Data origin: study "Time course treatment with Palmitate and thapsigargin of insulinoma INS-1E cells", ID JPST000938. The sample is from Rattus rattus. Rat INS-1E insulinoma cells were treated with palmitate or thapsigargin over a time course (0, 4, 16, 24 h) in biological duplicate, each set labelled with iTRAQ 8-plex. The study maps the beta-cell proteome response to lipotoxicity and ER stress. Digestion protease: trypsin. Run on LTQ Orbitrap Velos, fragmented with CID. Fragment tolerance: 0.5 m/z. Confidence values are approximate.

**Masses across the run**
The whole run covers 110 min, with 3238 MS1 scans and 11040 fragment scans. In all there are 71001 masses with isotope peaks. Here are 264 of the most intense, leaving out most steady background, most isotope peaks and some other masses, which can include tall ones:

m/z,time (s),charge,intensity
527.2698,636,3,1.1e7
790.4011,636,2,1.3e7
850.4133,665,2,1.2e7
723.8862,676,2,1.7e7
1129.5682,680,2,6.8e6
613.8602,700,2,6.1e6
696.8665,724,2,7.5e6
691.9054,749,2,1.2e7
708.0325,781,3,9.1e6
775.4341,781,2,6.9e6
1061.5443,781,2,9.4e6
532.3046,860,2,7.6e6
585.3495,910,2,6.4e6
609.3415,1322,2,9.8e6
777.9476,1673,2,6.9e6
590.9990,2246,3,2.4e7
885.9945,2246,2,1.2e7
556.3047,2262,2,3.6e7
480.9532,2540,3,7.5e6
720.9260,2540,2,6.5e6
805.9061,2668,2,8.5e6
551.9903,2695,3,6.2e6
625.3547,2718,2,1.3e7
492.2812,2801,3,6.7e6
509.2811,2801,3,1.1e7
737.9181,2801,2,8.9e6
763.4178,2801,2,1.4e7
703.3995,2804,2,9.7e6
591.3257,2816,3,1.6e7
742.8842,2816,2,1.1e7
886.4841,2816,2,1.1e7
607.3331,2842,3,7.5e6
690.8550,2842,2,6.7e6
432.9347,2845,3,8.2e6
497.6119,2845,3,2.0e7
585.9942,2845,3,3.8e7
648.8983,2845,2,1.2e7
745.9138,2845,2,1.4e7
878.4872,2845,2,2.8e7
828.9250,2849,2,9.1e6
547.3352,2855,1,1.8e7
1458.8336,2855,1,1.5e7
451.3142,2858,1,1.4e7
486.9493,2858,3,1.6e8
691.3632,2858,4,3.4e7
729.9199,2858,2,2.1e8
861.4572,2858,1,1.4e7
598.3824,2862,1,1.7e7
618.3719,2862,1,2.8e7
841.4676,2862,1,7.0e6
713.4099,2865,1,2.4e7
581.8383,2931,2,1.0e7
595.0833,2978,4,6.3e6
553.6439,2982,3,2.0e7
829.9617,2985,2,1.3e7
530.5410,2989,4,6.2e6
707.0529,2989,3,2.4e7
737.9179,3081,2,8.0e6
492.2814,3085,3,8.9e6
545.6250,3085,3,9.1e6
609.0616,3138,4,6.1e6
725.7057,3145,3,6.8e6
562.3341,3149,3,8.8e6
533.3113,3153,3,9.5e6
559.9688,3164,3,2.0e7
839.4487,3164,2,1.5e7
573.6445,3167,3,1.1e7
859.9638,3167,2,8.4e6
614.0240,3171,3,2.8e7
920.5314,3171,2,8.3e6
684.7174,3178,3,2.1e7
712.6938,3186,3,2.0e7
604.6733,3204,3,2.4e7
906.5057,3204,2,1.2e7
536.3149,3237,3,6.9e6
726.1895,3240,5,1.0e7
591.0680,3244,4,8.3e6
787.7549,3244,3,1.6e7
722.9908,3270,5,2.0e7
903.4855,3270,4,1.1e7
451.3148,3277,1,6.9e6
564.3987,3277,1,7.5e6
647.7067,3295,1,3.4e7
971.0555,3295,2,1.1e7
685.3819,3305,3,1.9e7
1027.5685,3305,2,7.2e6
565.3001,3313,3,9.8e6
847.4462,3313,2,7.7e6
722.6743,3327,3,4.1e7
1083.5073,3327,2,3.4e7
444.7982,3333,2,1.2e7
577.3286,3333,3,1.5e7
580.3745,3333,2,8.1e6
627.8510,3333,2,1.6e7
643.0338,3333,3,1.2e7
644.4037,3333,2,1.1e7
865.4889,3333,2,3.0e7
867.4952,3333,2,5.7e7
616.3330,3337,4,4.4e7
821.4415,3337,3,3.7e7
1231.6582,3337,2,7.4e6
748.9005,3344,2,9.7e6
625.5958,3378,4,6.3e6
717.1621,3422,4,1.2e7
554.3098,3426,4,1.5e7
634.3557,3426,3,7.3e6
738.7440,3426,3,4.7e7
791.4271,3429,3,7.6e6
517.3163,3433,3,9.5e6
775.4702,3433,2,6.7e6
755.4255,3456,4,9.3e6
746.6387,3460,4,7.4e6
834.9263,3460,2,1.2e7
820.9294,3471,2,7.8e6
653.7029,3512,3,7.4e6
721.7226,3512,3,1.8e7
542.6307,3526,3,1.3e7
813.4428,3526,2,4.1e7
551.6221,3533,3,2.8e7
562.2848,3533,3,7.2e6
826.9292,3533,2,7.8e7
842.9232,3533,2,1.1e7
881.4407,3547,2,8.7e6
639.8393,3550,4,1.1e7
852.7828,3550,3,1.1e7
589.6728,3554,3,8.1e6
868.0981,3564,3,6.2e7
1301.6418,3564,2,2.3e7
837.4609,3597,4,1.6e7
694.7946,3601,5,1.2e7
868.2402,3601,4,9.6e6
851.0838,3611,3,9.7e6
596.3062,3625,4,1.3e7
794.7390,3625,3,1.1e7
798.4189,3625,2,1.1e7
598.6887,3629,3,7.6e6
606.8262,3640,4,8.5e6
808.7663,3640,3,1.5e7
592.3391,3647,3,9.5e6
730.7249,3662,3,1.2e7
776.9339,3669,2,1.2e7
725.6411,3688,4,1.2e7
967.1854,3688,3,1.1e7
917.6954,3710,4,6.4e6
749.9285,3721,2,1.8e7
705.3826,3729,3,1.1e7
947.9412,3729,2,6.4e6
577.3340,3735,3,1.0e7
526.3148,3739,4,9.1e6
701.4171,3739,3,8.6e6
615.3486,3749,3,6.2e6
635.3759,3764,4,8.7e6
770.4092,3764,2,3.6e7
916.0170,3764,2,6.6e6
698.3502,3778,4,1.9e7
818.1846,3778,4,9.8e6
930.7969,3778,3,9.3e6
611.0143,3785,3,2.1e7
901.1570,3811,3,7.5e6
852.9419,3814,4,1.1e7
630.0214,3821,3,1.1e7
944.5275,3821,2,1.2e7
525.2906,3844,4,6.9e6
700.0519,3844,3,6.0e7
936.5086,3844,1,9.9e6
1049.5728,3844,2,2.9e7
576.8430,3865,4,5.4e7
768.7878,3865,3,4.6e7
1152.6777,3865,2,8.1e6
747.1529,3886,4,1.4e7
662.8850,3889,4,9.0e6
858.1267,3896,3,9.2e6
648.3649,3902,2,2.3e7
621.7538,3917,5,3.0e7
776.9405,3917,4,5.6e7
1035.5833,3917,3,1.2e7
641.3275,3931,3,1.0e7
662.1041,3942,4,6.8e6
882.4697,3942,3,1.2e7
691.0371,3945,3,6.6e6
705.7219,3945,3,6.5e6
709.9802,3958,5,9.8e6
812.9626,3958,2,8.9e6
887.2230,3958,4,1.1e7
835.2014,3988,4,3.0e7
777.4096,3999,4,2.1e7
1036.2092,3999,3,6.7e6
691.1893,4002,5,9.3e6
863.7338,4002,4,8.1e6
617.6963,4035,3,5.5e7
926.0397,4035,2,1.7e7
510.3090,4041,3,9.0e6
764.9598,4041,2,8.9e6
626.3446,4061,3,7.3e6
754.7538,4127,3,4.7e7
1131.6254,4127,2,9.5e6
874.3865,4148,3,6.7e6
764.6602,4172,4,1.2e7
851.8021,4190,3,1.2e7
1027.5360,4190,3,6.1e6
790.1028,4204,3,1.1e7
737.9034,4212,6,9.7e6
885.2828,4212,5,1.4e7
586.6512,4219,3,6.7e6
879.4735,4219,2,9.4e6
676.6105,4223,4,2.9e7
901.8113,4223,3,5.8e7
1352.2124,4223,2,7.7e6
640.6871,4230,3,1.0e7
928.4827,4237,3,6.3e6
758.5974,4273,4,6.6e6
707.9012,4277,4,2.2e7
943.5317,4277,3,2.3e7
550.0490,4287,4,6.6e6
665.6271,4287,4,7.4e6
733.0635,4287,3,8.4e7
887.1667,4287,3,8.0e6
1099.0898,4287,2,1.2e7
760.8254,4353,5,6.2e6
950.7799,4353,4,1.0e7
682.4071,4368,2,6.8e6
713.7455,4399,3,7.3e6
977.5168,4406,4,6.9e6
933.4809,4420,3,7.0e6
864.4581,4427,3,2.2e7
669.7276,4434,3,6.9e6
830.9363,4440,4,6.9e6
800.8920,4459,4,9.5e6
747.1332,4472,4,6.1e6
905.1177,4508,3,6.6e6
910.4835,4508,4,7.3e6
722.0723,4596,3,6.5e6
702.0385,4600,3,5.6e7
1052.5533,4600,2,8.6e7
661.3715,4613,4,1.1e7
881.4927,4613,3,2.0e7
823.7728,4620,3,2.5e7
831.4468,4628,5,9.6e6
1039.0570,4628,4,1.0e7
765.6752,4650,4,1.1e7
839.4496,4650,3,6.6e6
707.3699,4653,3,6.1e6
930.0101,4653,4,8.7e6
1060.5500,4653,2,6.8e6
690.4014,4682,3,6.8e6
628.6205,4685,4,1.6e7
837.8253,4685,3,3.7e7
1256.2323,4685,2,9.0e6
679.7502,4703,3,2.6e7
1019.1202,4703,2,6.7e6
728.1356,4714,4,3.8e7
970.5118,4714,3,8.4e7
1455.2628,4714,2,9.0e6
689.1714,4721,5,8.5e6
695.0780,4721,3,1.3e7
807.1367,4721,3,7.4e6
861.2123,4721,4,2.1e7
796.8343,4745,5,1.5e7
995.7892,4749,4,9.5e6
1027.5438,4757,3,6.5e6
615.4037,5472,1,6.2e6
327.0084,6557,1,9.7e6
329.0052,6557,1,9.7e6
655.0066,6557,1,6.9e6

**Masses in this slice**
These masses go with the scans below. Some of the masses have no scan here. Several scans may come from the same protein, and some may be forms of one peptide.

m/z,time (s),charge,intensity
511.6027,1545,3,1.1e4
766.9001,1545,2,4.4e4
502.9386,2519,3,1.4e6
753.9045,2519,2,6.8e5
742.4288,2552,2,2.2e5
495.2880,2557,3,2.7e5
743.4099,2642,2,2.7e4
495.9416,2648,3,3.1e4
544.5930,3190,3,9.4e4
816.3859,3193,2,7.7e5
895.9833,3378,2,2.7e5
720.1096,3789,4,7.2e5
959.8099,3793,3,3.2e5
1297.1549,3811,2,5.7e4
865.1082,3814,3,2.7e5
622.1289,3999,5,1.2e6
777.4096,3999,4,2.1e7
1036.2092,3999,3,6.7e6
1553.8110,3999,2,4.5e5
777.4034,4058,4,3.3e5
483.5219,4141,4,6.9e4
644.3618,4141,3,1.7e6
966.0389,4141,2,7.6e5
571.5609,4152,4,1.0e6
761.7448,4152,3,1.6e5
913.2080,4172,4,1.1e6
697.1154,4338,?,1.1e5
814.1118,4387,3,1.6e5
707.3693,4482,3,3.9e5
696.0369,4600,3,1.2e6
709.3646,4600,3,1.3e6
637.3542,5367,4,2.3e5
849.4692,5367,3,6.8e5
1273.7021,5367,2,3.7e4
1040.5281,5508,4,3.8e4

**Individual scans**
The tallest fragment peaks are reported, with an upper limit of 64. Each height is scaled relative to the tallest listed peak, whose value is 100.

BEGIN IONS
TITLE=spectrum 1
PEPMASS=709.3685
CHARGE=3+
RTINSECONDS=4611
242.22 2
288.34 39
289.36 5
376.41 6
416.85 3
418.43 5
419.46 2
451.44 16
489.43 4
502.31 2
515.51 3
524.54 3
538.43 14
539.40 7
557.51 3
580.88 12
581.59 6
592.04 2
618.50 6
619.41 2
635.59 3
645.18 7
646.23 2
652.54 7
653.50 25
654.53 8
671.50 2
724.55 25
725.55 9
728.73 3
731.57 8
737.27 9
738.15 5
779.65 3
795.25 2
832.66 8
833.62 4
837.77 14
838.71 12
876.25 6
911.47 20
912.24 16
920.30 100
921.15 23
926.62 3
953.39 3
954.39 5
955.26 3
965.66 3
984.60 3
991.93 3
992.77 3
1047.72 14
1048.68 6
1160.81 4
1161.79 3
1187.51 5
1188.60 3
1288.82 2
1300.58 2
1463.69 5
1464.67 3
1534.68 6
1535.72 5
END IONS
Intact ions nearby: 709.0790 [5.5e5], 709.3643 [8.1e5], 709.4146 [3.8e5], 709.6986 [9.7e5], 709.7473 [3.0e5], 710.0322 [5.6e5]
Suggested sequence: unknown

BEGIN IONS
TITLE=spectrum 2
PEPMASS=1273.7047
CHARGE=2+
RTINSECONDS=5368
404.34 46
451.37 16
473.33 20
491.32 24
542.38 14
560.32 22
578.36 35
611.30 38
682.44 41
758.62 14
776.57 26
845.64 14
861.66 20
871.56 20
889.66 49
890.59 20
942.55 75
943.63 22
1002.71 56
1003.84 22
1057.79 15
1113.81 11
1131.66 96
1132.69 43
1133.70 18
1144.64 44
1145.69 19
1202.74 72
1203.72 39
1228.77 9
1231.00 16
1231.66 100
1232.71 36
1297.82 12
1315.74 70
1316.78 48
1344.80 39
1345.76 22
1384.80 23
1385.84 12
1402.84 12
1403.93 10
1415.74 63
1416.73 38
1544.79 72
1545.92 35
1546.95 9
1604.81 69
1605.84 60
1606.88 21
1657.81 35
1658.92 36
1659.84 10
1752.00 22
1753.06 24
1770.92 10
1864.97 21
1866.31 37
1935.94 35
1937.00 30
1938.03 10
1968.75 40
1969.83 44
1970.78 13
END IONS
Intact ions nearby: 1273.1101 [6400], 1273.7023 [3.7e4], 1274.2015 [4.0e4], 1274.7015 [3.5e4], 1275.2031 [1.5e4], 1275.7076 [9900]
Suggested sequence: [+304.2054]-VSSPTLLEALSSDFLAC[+57.0215]K[+304.2054] [near certain, 99%]
Annotation: y1 (451.37); y2 (611.30); y3 (682.44); y5 (942.55); y7 (1144.64); y8 (1231.66); y9 (1344.80); y10 (1415.74); y11 (1544.79); y12 (1657.81); y13 (1770.92); b1 (404.34); b2 (491.32); b3 (578.36); b5 (776.57); b6 (889.66); b7 (1002.71); b8 (1131.66); b9 (1202.74); b10 (1315.74); b11 (1402.84); b13 (1604.81); b14 (1752.00); b15 (1864.97); b16 (1935.94); b2-H2O (473.33); b3-H2O (560.32); b6-H2O (871.56); b8-H2O (1113.81); b10-H2O (1297.82); b11-H2O (1384.80); a6 (861.66); b6 iso1 (890.59); y5 iso1 (943.63); b7 iso1 (1003.84); b8 iso1 (1132.69); y7 iso1 (1145.69); b9 iso1 (1203.72); y8 iso1 (1232.71); b10 iso1 (1316.78); y9 iso1 (1345.76); b11-H2O iso1 (1385.84); b11 iso1 (1403.93); y10 iso1 (1416.73); y11 iso1 (1545.92); b13 iso1 (1605.84); y12 iso1 (1658.92); b14 iso1 (1753.06); b16 iso1 (1937.00)

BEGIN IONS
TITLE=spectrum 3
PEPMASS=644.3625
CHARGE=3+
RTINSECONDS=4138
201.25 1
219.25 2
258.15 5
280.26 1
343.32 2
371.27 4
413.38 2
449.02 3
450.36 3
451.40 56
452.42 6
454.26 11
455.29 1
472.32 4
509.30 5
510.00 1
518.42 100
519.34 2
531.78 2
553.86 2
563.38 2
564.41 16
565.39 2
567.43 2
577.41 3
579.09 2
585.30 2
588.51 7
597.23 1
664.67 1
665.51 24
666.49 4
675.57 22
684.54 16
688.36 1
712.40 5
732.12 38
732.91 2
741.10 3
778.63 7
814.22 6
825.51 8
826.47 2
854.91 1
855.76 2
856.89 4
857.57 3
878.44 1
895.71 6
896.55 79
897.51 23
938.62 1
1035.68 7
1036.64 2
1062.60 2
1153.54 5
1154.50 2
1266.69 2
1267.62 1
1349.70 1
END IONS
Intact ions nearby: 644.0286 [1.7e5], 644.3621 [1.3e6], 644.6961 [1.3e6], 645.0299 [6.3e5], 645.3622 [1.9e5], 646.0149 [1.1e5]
Suggested sequence: [+304.2054]-YEDLAPC[+57.0215]ITLK[+304.2054] [near certain, 99%]
Annotation: y1 (451.40); y2 (564.41); y3 (665.51); y4 (778.63); y5 (938.62); y6 (1035.68); y6^2+ (518.42); y7^2+ (553.86); b3 (712.40); b4 (825.51); b5 (896.55); b5^2+ (449.02); b7 (1153.54); b7^2+ (577.41); b8 (1266.69); b9^2+ (684.54); b10^2+ (741.10); y6-H2O^2+ (509.30); b9-H2O^2+ (675.57); b10-H2O^2+ (732.12); y1 iso1 (452.42); y2 iso1 (565.39); y3 iso1 (666.49); b4 iso1 (826.47); b5 iso1 (897.51); y6 iso1 (1036.64); b7 iso1 (1154.50); b8 iso1 (1267.62)

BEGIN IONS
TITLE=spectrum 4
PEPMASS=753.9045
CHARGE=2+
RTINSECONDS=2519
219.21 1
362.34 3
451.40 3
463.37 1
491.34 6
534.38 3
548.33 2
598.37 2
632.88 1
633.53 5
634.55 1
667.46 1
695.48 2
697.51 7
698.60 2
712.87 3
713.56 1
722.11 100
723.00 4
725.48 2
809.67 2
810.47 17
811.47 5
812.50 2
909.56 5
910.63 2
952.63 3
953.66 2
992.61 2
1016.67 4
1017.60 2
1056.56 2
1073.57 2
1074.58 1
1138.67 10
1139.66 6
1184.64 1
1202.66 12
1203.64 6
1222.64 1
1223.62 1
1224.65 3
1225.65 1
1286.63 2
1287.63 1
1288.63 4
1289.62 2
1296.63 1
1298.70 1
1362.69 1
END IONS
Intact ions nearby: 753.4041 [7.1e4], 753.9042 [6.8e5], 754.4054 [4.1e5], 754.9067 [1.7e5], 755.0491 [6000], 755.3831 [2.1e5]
Suggested sequence: [+304.2054]-GEGFDVM[+15.9949]K[+304.2054] [near certain, 99%]
Annotation: y1 (451.40); y3 (697.51); y6 (1016.67); b1 (362.34); b2 (491.34); b4 (695.48); b5 (810.47); b6 (909.56); b7 (1056.56); y3 iso1 (698.60); b5 iso1 (811.47); b6 iso1 (910.63); y6 iso1 (1017.60)

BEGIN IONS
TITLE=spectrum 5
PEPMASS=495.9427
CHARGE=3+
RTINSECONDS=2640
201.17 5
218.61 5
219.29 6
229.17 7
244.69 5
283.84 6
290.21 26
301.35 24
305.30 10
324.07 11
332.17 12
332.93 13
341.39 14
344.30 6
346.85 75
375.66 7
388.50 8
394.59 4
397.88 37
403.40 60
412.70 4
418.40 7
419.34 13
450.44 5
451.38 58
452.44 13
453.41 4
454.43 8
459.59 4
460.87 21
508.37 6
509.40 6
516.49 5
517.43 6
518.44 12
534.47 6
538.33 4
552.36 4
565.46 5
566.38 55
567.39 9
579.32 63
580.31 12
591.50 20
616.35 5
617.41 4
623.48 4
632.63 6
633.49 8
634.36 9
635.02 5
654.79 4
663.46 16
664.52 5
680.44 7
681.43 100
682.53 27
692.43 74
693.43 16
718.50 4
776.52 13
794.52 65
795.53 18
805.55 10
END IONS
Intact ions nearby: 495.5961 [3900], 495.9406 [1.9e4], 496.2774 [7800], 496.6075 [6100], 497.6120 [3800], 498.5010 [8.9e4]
Suggested sequence: [+304.2054]-NC[+57.0215]ILDDK[+304.2054] [near certain, 99%]
Annotation: y1 (451.38); y2 (566.38); y3 (681.43); y3^2+ (341.39); y4 (794.52); y4^2+ (397.88); y5^2+ (454.43); y6^2+ (534.47); b1 (419.34); b2 (579.32); b3 (692.43); b3^2+ (346.85); b4 (805.55); b4^2+ (403.40); b5^2+ (460.87); b6^2+ (518.44); y3-H2O (663.46); y4-H2O (776.52); y1 iso1 (452.44); y2 iso1 (567.39); b2 iso1 (580.31); y3 iso1 (682.53); b3 iso1 (693.43); y4 iso1 (795.53)

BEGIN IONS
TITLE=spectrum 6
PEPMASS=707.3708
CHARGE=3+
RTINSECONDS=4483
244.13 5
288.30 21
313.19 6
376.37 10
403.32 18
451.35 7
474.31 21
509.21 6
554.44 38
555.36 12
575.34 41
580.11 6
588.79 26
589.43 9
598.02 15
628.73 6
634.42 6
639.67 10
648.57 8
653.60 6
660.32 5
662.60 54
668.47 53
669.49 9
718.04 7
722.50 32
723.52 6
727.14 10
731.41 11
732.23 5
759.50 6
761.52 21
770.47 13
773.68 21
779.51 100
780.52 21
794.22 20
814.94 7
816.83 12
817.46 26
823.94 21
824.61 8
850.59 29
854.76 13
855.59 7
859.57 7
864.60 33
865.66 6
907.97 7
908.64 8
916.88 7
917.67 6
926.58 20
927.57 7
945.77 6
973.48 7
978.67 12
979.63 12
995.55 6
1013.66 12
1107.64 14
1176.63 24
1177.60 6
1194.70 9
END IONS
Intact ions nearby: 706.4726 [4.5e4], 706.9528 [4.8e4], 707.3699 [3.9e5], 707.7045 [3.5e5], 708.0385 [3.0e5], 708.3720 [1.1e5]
Suggested sequence: unassigned

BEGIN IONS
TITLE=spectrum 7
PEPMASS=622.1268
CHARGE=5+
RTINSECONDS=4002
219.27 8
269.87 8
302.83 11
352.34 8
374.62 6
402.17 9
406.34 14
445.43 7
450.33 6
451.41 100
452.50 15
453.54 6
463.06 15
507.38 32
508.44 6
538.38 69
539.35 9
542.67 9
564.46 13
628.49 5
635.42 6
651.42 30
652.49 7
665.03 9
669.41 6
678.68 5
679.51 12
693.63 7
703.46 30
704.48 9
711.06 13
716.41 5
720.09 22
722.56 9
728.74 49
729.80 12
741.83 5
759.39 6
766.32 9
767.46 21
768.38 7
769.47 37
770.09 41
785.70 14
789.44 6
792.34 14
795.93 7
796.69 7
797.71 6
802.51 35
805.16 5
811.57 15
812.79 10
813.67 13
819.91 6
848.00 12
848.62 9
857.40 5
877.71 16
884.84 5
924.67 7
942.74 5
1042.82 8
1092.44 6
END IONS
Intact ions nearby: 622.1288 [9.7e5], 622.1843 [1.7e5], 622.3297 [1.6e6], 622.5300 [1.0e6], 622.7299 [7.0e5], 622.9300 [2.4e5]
Suggested sequence: [+304.2054]-SDPVVSYRETVSEESNVLC[+57.0215]LSK[+304.2054] [near certain, 99%]
Annotation: y1 (451.41); y2 (538.38); y2^2+ (269.87); y3 (651.42); y4 (811.57); y4^2+ (406.34); y5 (924.67); y5^2+ (463.06); y11^2+ (785.70); b2 (507.38); b3^2+ (302.83); b4 (703.46); b5 (802.51); b9^2+ (669.41); b10^2+ (720.09); b11^2+ (769.47); b13^2+ (877.71); y1 iso1 (452.50); b2 iso1 (508.44); y2 iso1 (539.35); y3 iso1 (652.49); b4 iso1 (704.48)

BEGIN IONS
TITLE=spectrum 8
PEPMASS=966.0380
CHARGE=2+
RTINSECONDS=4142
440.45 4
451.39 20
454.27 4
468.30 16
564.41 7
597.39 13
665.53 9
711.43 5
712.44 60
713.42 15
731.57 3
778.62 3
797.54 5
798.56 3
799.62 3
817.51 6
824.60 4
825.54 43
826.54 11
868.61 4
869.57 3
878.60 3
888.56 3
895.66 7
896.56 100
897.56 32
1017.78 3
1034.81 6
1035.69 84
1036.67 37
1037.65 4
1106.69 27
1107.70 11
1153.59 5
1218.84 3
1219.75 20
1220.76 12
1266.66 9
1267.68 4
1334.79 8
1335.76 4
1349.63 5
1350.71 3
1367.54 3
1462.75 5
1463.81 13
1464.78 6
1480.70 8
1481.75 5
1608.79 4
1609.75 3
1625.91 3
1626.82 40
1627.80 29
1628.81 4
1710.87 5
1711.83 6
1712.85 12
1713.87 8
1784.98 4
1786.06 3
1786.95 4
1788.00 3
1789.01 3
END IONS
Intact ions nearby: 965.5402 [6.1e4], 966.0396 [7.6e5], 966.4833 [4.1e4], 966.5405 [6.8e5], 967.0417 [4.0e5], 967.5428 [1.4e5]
The same neutral mass as scan 3, at another charge and at about the same time. The peaks in common include that scan's b5, b7, b8, y1, y2, y3, y4 and y6.
Suggested sequence: [+304.2054]-YEDLAPC[+57.0215]ITLK[+304.2054] [near certain, 99%]
Annotation: y1 (451.39); y2 (564.41); y3 (665.53); y4 (778.62); y6 (1035.69); y7 (1106.69); y8 (1219.75); y9 (1334.79); y10 (1463.81); b1 (468.30); b2 (597.39); b3 (712.44); b4 (825.54); b5 (896.56); b7 (1153.59); b8 (1266.66); b10 (1480.70); y6-H2O (1017.78); b5-H2O (878.60); b9-H2O (1349.63); b10-H2O (1462.75); a1 (440.45); a4 (797.54); b3 iso1 (713.42); b4 iso1 (826.54); b5 iso1 (897.56); y6 iso1 (1036.67); y7 iso1 (1107.70); y8 iso1 (1220.76); b8 iso1 (1267.68); y9 iso1 (1335.76); y10 iso1 (1464.78); b10 iso1 (1481.75)

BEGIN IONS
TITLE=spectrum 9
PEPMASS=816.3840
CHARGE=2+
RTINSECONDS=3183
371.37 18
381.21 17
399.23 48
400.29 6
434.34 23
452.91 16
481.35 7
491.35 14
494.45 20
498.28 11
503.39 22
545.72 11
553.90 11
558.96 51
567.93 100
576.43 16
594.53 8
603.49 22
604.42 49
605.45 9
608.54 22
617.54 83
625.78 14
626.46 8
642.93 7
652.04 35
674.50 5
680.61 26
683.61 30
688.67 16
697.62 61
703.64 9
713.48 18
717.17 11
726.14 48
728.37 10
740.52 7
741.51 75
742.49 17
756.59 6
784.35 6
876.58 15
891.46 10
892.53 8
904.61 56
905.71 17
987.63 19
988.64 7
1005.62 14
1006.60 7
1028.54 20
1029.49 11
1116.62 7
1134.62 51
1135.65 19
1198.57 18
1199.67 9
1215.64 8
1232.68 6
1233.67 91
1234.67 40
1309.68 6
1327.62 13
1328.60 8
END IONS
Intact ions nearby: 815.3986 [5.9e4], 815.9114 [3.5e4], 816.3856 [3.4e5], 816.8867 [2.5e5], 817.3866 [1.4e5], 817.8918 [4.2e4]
Suggested sequence: [+304.2054]-EGLHYTEVC[+57.0215]GY [near certain, 99%]
Annotation: y3 (399.23); y4 (498.28); y6 (728.37); y7 (891.46); y8 (1028.54); y10 (1198.57); b1 (434.34); b2 (491.35); b3 (604.42); b4 (741.51); b5 (904.61); b5^2+ (452.91); b6 (1005.62); b6^2+ (503.39); b7 (1134.62); b7^2+ (567.93); b8 (1233.67); b8^2+ (617.54); b9^2+ (697.62); b10^2+ (726.14); y3-H2O (381.21); y4-NH3 (481.35); b6-H2O (987.63); b7-H2O (1116.62); b8-H2O (1215.64); a3 (576.43); a4 (713.48); a5 (876.58); y3 iso1 (400.29); b3 iso1 (605.45); b4 iso1 (742.49); y7 iso1 (892.53); b5 iso1 (905.71); b6-H2O iso1 (988.64); b6 iso1 (1006.60); y8 iso1 (1029.49); b7 iso1 (1135.65); y10 iso1 (1199.67); b8 iso1 (1234.67)

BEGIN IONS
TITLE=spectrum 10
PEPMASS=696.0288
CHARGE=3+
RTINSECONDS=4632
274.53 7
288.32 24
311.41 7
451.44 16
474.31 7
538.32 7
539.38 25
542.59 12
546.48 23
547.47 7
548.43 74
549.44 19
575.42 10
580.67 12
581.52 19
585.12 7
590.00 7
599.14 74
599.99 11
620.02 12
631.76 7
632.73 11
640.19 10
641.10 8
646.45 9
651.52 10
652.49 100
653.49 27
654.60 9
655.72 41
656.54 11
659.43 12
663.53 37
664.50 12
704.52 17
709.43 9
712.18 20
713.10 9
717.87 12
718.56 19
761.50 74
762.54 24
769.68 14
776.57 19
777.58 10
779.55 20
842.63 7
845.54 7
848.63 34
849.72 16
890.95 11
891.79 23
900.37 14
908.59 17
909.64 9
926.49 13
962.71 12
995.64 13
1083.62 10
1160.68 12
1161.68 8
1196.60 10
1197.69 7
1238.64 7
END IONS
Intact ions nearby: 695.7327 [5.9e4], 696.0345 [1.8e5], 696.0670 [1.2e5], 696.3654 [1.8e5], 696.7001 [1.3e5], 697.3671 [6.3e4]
Suggested sequence: none found

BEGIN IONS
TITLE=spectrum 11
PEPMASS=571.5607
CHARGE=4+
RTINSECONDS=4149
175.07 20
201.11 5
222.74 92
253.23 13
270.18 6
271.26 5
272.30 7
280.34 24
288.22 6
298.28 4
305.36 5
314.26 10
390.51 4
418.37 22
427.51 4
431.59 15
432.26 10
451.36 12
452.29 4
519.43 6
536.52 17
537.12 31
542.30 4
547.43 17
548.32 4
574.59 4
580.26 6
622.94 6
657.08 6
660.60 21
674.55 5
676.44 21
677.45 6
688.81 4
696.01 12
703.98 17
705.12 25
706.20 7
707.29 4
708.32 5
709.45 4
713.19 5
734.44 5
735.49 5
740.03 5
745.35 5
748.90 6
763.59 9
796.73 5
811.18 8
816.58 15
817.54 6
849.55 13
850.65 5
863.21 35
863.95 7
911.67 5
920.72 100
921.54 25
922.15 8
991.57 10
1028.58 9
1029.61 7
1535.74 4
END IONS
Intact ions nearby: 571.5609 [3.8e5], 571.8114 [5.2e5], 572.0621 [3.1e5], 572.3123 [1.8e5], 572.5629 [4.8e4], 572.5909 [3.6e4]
Suggested sequence: [+304.2054]-IEESIDRVYSLDDIRR [near certain, 99%]
Annotation: y1 (175.07); y3^2+ (222.74); y4^2+ (280.34); y5 (674.55); y10^3+ (431.59); y13^3+ (537.12); b1 (418.37); b2 (547.43); b3 (676.44); b4 (763.59); b6 (991.57); b7^2+ (574.59); b10^2+ (748.90); b12^2+ (863.21); b13^2+ (920.72); b15^3+ (703.98); y2-NH3 (314.26); y4-NH3 (542.30); b10-H2O^2+ (740.03); b13-H2O^2+ (911.67); b2 iso1 (548.32); b3 iso1 (677.45)

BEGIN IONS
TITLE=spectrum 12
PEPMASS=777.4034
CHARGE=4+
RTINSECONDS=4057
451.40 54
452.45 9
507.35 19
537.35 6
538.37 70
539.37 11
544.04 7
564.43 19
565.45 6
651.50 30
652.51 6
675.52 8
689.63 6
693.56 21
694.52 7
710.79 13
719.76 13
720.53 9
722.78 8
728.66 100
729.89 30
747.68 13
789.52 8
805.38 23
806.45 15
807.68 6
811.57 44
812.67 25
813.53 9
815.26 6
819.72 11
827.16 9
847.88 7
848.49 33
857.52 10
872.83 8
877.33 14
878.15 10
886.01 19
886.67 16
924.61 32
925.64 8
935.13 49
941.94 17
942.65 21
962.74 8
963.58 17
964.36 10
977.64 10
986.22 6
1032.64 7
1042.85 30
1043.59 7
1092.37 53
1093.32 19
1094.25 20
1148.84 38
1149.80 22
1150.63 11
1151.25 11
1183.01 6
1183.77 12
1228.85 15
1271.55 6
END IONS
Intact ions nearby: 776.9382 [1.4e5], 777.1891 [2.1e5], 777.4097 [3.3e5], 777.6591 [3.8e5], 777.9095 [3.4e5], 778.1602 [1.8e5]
Same neutral mass as scan 7, in a different charge state. Recurring here: scan 7's b2, y1, y2, y3, y4 and y5.
Suggested sequence: [+304.2054]-SDPVVSYRETVSEESNVLC[+57.0215]LSK[+304.2054] [very likely, 90%]
Annotation: y1 (451.40); y2 (538.37); y3 (651.50); y4 (811.57); y5 (924.61); b2 (507.35); b14^2+ (941.94); b16^2+ (1042.85); b17^2+ (1092.37); b18^2+ (1148.84); b19^2+ (1228.85); y1 iso1 (452.45); y2 iso1 (539.37); y3 iso1 (652.51); y4 iso1 (812.67); y5 iso1 (925.64)

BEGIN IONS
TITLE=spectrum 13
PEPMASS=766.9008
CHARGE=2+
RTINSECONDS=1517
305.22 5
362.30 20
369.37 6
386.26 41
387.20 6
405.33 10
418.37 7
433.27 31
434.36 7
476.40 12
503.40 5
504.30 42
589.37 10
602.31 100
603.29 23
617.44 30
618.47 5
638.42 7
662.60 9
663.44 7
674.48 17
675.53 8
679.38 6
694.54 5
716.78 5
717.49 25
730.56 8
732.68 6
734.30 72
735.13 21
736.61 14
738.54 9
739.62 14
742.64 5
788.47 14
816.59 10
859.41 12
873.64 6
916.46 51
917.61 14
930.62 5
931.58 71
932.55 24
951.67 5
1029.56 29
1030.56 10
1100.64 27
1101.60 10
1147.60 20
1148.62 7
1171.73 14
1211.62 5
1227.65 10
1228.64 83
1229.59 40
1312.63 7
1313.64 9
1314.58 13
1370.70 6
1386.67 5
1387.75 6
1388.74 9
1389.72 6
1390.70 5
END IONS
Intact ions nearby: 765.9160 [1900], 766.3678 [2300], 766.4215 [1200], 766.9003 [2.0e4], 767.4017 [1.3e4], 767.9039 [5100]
Suggested sequence: [+304.2054]-GAALGAADSEGPGR [near certain, 99%]
Annotation: y4 (386.26); y6 (602.31); y8 (788.47); y9 (859.41); y10 (916.46); y11 (1029.56); y12 (1100.64); y13 (1171.73); b1 (362.30); b2 (433.27); b3 (504.30); b4 (617.44); b5 (674.48); b7 (816.59); b8 (931.58); b10 (1147.60); y4-NH3 (369.37); a2 (405.33); a3 (476.40); a4 (589.37); a6 or y7 (717.49); y4 iso1 (387.20); b2 iso1 (434.36); y6 iso1 (603.29); b4 iso1 (618.47); b5 iso1 (675.53); y10 iso1 (917.61); b8 iso1 (932.55); y11 iso1 (1030.56); y12 iso1 (1101.60); b10 iso1 (1148.62)

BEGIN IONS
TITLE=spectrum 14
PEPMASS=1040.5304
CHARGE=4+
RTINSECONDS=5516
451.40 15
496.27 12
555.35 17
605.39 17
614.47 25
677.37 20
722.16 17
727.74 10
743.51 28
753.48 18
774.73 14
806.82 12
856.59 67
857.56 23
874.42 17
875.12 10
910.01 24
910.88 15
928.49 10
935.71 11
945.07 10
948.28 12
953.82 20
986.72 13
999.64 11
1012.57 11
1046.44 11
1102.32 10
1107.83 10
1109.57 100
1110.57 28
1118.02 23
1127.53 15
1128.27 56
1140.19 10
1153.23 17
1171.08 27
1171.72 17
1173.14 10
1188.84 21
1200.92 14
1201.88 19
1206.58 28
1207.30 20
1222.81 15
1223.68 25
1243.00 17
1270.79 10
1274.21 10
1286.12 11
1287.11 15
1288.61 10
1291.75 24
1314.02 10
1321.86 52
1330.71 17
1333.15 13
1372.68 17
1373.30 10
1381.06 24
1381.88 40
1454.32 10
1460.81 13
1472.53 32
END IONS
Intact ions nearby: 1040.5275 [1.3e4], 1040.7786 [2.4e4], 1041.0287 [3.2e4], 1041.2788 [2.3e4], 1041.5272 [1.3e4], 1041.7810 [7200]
Suggested sequence: unknown

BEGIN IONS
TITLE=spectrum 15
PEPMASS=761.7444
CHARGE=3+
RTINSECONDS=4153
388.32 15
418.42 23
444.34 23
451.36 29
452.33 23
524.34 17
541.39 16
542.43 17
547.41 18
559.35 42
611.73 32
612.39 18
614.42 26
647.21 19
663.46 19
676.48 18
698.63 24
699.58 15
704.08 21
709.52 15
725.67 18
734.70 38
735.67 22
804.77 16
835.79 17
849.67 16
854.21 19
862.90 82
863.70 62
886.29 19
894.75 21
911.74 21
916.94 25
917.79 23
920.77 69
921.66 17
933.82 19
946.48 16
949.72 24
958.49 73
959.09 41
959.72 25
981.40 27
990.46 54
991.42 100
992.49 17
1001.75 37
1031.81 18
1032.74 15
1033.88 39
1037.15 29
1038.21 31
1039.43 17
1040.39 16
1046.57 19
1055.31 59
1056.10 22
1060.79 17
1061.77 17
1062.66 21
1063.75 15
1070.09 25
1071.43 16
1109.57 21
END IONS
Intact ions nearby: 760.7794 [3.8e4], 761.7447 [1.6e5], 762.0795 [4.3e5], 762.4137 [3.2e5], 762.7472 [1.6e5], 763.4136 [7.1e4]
The same neutral mass as scan 11, in a different charge state and at about the same time. Recurring here: scan 11's b1, b2, b3, b6, b12^2+ and b13^2+.
Suggested sequence: [+304.2054]-IEESIDRVYSLDDIRR [near certain, 99%]
Annotation: y3 (444.34); y4 (559.35); y10^2+ (647.21); y15^2+ (933.82); b1 (418.42); b2 (547.41); b3 (676.48); b6 (991.42); b12^2+ (862.90); b13^2+ (920.77); b15^2+ (1055.31); b6 iso1 (992.49)

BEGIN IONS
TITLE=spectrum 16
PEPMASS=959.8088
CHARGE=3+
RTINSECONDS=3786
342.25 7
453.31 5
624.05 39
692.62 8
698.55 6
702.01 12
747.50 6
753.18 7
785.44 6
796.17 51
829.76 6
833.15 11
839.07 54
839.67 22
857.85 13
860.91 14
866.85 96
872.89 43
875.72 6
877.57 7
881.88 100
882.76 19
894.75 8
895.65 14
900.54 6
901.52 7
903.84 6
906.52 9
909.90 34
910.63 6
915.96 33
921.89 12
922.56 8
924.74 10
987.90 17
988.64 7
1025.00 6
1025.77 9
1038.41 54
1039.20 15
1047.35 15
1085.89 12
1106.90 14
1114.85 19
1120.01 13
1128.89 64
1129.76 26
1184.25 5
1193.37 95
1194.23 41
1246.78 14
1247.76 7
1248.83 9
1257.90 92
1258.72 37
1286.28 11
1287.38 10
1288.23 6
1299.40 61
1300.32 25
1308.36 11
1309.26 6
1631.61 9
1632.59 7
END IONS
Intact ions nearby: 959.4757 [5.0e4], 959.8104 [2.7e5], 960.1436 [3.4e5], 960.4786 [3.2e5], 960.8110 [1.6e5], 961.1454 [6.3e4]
Suggested sequence: [+304.2054]-HRPLPLLDRPFDETTYEETED [very likely, 90%]
Annotation: y6 (785.44); y13 (1631.61); b5^2+ (453.31); b8 (1246.78); b8^2+ (624.05); b9^2+ (702.01); b12^2+ (881.88); b15^2+ (1047.35); b15^3+ (698.55); b16^2+ (1128.89); b17^2+ (1193.37); b17^3+ (796.17); b18^2+ (1257.90); b18^3+ (839.07); b19^2+ (1308.36); b20^3+ (915.96); b7-NH3 (1114.85); b17-H2O^2+ (1184.25); b18-H2O^2+ (1248.83); b19-H2O^2+ (1299.40); a5 (877.57); b14-H2O^2+ or b14-NH3^2+ (987.90); b16-H2O^2+ or b16-NH3^2+ (1120.01); b8 iso1 (1247.76); y13 iso1 (1632.59)

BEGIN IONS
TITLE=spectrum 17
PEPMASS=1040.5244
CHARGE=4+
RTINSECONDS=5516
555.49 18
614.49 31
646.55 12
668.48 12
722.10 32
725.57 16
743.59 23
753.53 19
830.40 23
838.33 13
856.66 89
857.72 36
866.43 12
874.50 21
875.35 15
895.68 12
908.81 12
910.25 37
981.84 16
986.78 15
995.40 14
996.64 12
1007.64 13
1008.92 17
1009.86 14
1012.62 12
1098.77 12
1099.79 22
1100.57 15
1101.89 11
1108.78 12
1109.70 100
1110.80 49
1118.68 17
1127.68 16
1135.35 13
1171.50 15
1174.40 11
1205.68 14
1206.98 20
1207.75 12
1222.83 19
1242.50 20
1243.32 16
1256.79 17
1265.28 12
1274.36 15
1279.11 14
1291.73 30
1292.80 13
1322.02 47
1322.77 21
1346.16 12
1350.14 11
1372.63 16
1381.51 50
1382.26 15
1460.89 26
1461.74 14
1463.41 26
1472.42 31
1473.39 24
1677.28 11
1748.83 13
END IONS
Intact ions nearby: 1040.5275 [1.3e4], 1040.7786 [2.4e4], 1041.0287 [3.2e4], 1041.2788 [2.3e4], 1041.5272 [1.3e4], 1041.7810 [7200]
Suggested sequence: not identified

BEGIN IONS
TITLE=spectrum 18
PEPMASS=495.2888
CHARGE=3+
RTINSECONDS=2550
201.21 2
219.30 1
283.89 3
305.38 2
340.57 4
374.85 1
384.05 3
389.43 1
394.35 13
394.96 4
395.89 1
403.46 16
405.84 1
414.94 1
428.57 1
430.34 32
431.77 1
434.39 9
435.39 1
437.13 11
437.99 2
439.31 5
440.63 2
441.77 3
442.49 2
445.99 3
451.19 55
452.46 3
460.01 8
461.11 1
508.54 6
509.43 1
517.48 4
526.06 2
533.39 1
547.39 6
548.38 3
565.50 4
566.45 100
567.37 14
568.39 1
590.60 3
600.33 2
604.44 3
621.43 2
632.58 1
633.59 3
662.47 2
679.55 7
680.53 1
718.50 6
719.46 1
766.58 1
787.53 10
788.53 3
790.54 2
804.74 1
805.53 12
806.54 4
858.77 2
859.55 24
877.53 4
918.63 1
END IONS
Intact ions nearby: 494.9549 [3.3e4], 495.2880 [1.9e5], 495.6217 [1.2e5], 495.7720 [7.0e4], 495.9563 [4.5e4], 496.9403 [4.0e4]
Suggested sequence: [+304.2054]-ELGNSLDK[+304.2054] [near certain, 99%]
Annotation: y2 (566.45); y2^2+ (283.89); y3 (679.55); y4^2+ (384.05); b2 (547.39); b3 (604.44); b4 (718.50); b5 (805.53); b5^2+ (403.46); b6^2+ (460.01); y3-NH3 (662.47); b5-H2O (787.53); b5-H2O^2+ (394.35); b7-H2O^2+ (508.54); b1 or y1-NH3 (434.39); b6-H2O^2+ or y1 (451.19); y2 iso1 (567.37); y3 iso1 (680.53); b4 iso1 (719.46); b5 iso1 (806.54)

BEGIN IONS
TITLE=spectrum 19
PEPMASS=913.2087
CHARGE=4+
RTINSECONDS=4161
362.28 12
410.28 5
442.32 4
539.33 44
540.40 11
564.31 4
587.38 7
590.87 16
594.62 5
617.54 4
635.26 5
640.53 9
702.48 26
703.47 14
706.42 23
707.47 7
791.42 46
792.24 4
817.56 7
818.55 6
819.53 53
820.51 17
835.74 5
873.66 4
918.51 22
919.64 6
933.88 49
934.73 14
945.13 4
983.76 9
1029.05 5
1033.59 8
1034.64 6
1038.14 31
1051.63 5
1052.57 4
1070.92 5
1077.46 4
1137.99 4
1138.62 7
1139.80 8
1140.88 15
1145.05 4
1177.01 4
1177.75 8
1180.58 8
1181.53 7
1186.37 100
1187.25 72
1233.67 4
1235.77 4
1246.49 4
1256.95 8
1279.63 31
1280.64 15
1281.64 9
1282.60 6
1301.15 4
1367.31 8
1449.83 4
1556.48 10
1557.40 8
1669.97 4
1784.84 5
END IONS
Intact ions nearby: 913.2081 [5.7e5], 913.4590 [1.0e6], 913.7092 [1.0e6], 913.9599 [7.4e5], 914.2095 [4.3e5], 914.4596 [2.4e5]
Suggested sequence: [+304.2054]-SGDAAIVEM[+15.9949]VPGK[+304.2054]PMC[+57.0215]VESFSQYPPLGR selected as M+3 [toss-up, 40%]; or [+304.2054]-SGDAAIVEM[+15.9949]VPGK[+304.2054]PMC[+57.0215]VESFSQ[+0.9840]YPPLGR selected as M+2 [long shot, 30%]; or [+304.2054]-SGDAAIVEMVP[+15.9949]GK[+304.2054]PMC[+57.0215]VESFSQYPPLGR selected as M+3 [long shot, 10%]; or [+304.2054]-SGDAAIVEMVPGK[+304.2054]PM[+15.9949]C[+57.0215]VESFSQYPPLGR selected as M+3 [long shot, 5%]
Annotation, taking the likeliest candidate: y4 (442.32); y5 (539.33); y6 (702.48); y11 (1280.64); y18^2+ (1177.75); y20^2+ (1301.15); b3 (564.31); b4 (635.26); b5 (706.42); b6 (819.53); b6^2+ (410.28); b7 (918.51); y5 iso1 (540.40); y6 iso1 (703.47); b5 iso1 (707.47); b6 iso1 (820.51); b7 iso1 (919.64); y11 iso1 (1281.64)

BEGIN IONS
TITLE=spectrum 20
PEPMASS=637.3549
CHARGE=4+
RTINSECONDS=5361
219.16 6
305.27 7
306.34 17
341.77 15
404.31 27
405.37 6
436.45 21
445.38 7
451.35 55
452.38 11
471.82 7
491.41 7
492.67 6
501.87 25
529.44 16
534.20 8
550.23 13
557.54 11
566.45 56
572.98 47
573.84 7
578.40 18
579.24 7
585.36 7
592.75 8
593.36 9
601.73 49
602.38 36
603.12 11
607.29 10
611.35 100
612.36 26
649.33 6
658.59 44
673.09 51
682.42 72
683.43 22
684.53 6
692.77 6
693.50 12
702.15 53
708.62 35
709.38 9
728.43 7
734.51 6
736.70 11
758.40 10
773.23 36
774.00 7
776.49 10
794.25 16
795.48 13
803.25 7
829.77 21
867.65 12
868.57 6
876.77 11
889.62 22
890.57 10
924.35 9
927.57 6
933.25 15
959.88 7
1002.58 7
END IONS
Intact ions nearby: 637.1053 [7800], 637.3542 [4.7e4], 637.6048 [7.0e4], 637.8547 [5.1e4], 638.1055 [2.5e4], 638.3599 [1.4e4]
Same neutral mass as scan 2, at another charge and at about the same time. Recurring here: scan 2's b2, b3, b5, b6, b7, y1, y2 and y3.
Suggested sequence: [+304.2054]-VSSPTLLEALSSDFLAC[+57.0215]K[+304.2054] [near certain, 99%]
Annotation: y1 (451.35); y2 (611.35); y2^2+ (306.34); y3 (682.42); y3^2+ (341.77); y4 (795.48); y5^2+ (471.82); y6^2+ (529.44); y7^2+ (572.98); y9^2+ (673.09); y10^2+ (708.62); y11^2+ (773.23); y12^2+ (829.77); b1 (404.31); b2 (491.41); b3 (578.40); b5 (776.49); b6 (889.62); b7 (1002.58); b7^2+ (501.87); b8^2+ (566.45); b9^2+ (601.73); b10^2+ (658.59); b11^2+ (702.15); b14^2+ (876.77); b15^2+ (933.25); y14-H2O^2+ (927.57); b5-H2O (758.40); b12-H2O^2+ (736.70); b14-H2O^2+ (867.65); b1 iso1 (405.37); y1 iso1 (452.38); b3 iso1 (579.24); y2 iso1 (612.36); y3 iso1 (683.43); b6 iso1 (890.57)

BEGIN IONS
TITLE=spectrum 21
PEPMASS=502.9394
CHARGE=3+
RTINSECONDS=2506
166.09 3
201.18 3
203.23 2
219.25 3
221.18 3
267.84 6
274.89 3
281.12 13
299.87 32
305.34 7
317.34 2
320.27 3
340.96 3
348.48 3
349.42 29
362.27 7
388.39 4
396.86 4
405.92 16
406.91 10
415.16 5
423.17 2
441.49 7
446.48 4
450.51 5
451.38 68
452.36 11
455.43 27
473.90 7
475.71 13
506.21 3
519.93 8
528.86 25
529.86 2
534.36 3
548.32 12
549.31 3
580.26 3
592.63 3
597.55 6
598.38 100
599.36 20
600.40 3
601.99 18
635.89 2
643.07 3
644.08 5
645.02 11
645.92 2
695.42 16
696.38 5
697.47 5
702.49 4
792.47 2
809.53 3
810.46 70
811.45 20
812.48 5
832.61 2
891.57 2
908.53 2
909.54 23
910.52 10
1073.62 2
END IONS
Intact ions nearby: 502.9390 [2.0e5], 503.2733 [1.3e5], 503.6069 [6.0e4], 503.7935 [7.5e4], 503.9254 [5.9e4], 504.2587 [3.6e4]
Same neutral mass as scan 4, in a different charge state and at about the same time. Shared peaks include that scan's b1, b4, b5, b6, y1 and y3.
Suggested sequence: [+304.2054]-GEGFDVM[+15.9949]K[+304.2054] [near certain, 99%]
Annotation: y1 (451.38); y2 (598.38); y2^2+ (299.87); y3 (697.47); y3^2+ (349.42); b1 (362.27); b3 (548.32); b4 (695.42); b5 (810.46); b5^2+ (405.92); b6 (909.54); b6^2+ (455.43); b7^2+ (528.86); b5-H2O (792.47); y1 iso1 (452.36); b3 iso1 (549.31); y2 iso1 (599.36); b4 iso1 (696.38); b5 iso1 (811.45); b6 iso1 (910.52)

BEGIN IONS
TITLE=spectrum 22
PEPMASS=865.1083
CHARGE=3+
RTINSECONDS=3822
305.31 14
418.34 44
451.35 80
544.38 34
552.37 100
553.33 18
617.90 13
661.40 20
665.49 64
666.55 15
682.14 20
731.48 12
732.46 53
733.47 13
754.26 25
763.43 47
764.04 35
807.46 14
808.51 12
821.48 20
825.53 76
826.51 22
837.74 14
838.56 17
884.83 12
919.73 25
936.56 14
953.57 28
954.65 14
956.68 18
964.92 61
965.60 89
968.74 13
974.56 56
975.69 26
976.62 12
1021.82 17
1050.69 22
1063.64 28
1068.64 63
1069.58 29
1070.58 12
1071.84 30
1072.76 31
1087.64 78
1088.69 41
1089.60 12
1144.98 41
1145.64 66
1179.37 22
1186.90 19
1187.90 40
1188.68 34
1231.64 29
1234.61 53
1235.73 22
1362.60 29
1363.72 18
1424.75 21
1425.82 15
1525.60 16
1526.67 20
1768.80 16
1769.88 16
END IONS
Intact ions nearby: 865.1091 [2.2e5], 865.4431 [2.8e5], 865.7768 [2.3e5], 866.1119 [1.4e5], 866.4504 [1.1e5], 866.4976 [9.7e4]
Suggested sequence: [+304.2054]-INEANQLM[+15.9949]QYDQC[+57.0215]LTK[+304.2054] [near certain, 99%]
Annotation: y1 (451.35); y2 (552.37); y3 (665.49); y4 (825.53); y5 (953.57); y6 (1068.64); y7 (1231.64); b1 (418.34); b3 (661.40); b4 (732.46); b6 (974.56); b7 (1087.64); b7^2+ (544.38); b8 (1234.61); b8^2+ (617.90); b9 (1362.60); b9^2+ (682.14); b10^2+ (763.43); b12 (1768.80); b12^2+ (884.83); b13^2+ (964.92); b14^2+ (1021.82); y4-H2O (807.46); y5-NH3 (936.56); y6-H2O (1050.69); y9^2+ or b10-H2O^2+ (754.26); y2 iso1 (553.33); y3 iso1 (666.55); b4 iso1 (733.47); y4 iso1 (826.51); y5 iso1 (954.65); b6 iso1 (975.69); y6 iso1 (1069.58); b8 iso1 (1235.73); b9 iso1 (1363.72); b12 iso1 (1769.88)

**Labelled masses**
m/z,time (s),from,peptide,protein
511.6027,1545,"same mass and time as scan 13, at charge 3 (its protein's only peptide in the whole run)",[+304.2054]-GAALGAADSEGPGR,Hcn4 (rests on one peptide)
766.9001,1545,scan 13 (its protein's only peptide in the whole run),[+304.2054]-GAALGAADSEGPGR,Hcn4 (rests on one peptide)
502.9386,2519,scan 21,[+304.2054]-GEGFDVM[+15.9949]K[+304.2054],Drg2
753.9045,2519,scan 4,[+304.2054]-GEGFDVM[+15.9949]K[+304.2054],Drg2
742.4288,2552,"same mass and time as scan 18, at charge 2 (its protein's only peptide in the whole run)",[+304.2054]-ELGNSLDK[+304.2054],Prpf31 (rests on one peptide)
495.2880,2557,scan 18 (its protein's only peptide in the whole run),[+304.2054]-ELGNSLDK[+304.2054],Prpf31 (rests on one peptide)
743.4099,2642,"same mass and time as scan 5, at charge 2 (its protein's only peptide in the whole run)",[+304.2054]-NC[+57.0215]ILDDK[+304.2054],Vps13a (rests on one peptide)
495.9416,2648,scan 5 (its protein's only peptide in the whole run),[+304.2054]-NC[+57.0215]ILDDK[+304.2054],Vps13a (rests on one peptide)
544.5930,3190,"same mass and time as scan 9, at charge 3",[+304.2054]-EGLHYTEVC[+57.0215]GY,Tpp2
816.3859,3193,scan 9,[+304.2054]-EGLHYTEVC[+57.0215]GY,Tpp2
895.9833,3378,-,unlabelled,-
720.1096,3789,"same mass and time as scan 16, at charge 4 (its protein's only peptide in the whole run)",[+304.2054]-HRPLPLLDRPFDETTYEETED,Sptlc2 (rests on one peptide)
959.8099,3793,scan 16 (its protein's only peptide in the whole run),[+304.2054]-HRPLPLLDRPFDETTYEETED,Sptlc2 (rests on one peptide)
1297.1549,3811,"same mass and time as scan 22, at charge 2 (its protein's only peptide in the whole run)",[+304.2054]-INEANQLM[+15.9949]QYDQC[+57.0215]LTK[+304.2054],Galnt7 (rests on one peptide)
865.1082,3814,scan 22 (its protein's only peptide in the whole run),[+304.2054]-INEANQLM[+15.9949]QYDQC[+57.0215]LTK[+304.2054],Galnt7 (rests on one peptide)
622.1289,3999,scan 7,[+304.2054]-SDPVVSYRETVSEESNVLC[+57.0215]LSK[+304.2054],Eef2
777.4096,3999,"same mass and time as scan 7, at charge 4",[+304.2054]-SDPVVSYRETVSEESNVLC[+57.0215]LSK[+304.2054],Eef2
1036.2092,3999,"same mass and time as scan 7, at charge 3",[+304.2054]-SDPVVSYRETVSEESNVLC[+57.0215]LSK[+304.2054],Eef2
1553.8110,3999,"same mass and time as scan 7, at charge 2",[+304.2054]-SDPVVSYRETVSEESNVLC[+57.0215]LSK[+304.2054],Eef2
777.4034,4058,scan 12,[+304.2054]-SDPVVSYRETVSEESNVLC[+57.0215]LSK[+304.2054],Eef2
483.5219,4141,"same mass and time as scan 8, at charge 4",[+304.2054]-YEDLAPC[+57.0215]ITLK[+304.2054],Tpp2
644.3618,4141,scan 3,[+304.2054]-YEDLAPC[+57.0215]ITLK[+304.2054],Tpp2
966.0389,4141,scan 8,[+304.2054]-YEDLAPC[+57.0215]ITLK[+304.2054],Tpp2
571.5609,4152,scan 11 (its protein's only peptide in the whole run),[+304.2054]-IEESIDRVYSLDDIRR,Mcm6 (rests on one peptide)
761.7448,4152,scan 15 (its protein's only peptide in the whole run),[+304.2054]-IEESIDRVYSLDDIRR,Mcm6 (rests on one peptide)
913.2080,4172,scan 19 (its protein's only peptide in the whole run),[+304.2054]-SGDAAIVEM[+15.9949]VPGK[+304.2054]PMC[+57.0215]VESFSQYPPLGR selected as M+3 (modification uncertain),Eef1a2 (rests on one peptide)
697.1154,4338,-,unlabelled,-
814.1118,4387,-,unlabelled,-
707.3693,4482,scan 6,unlabelled,-
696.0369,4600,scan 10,unlabelled,-
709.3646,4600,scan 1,unlabelled,-
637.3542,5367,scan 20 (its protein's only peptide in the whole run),[+304.2054]-VSSPTLLEALSSDFLAC[+57.0215]K[+304.2054],Trim56 (rests on one peptide)
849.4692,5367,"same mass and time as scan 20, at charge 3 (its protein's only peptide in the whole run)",[+304.2054]-VSSPTLLEALSSDFLAC[+57.0215]K[+304.2054],Trim56 (rests on one peptide)
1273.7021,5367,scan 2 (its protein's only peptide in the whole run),[+304.2054]-VSSPTLLEALSSDFLAC[+57.0215]K[+304.2054],Trim56 (rests on one peptide)
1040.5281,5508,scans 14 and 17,unlabelled,-

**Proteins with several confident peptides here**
- Scans 3, 8 and 9: 2 peptides of Tripeptidyl-peptidase 2 (Tpp2, Q64560, Rattus norvegicus). These scans cover residues 606-616 and 781-791 of its 1249 residues.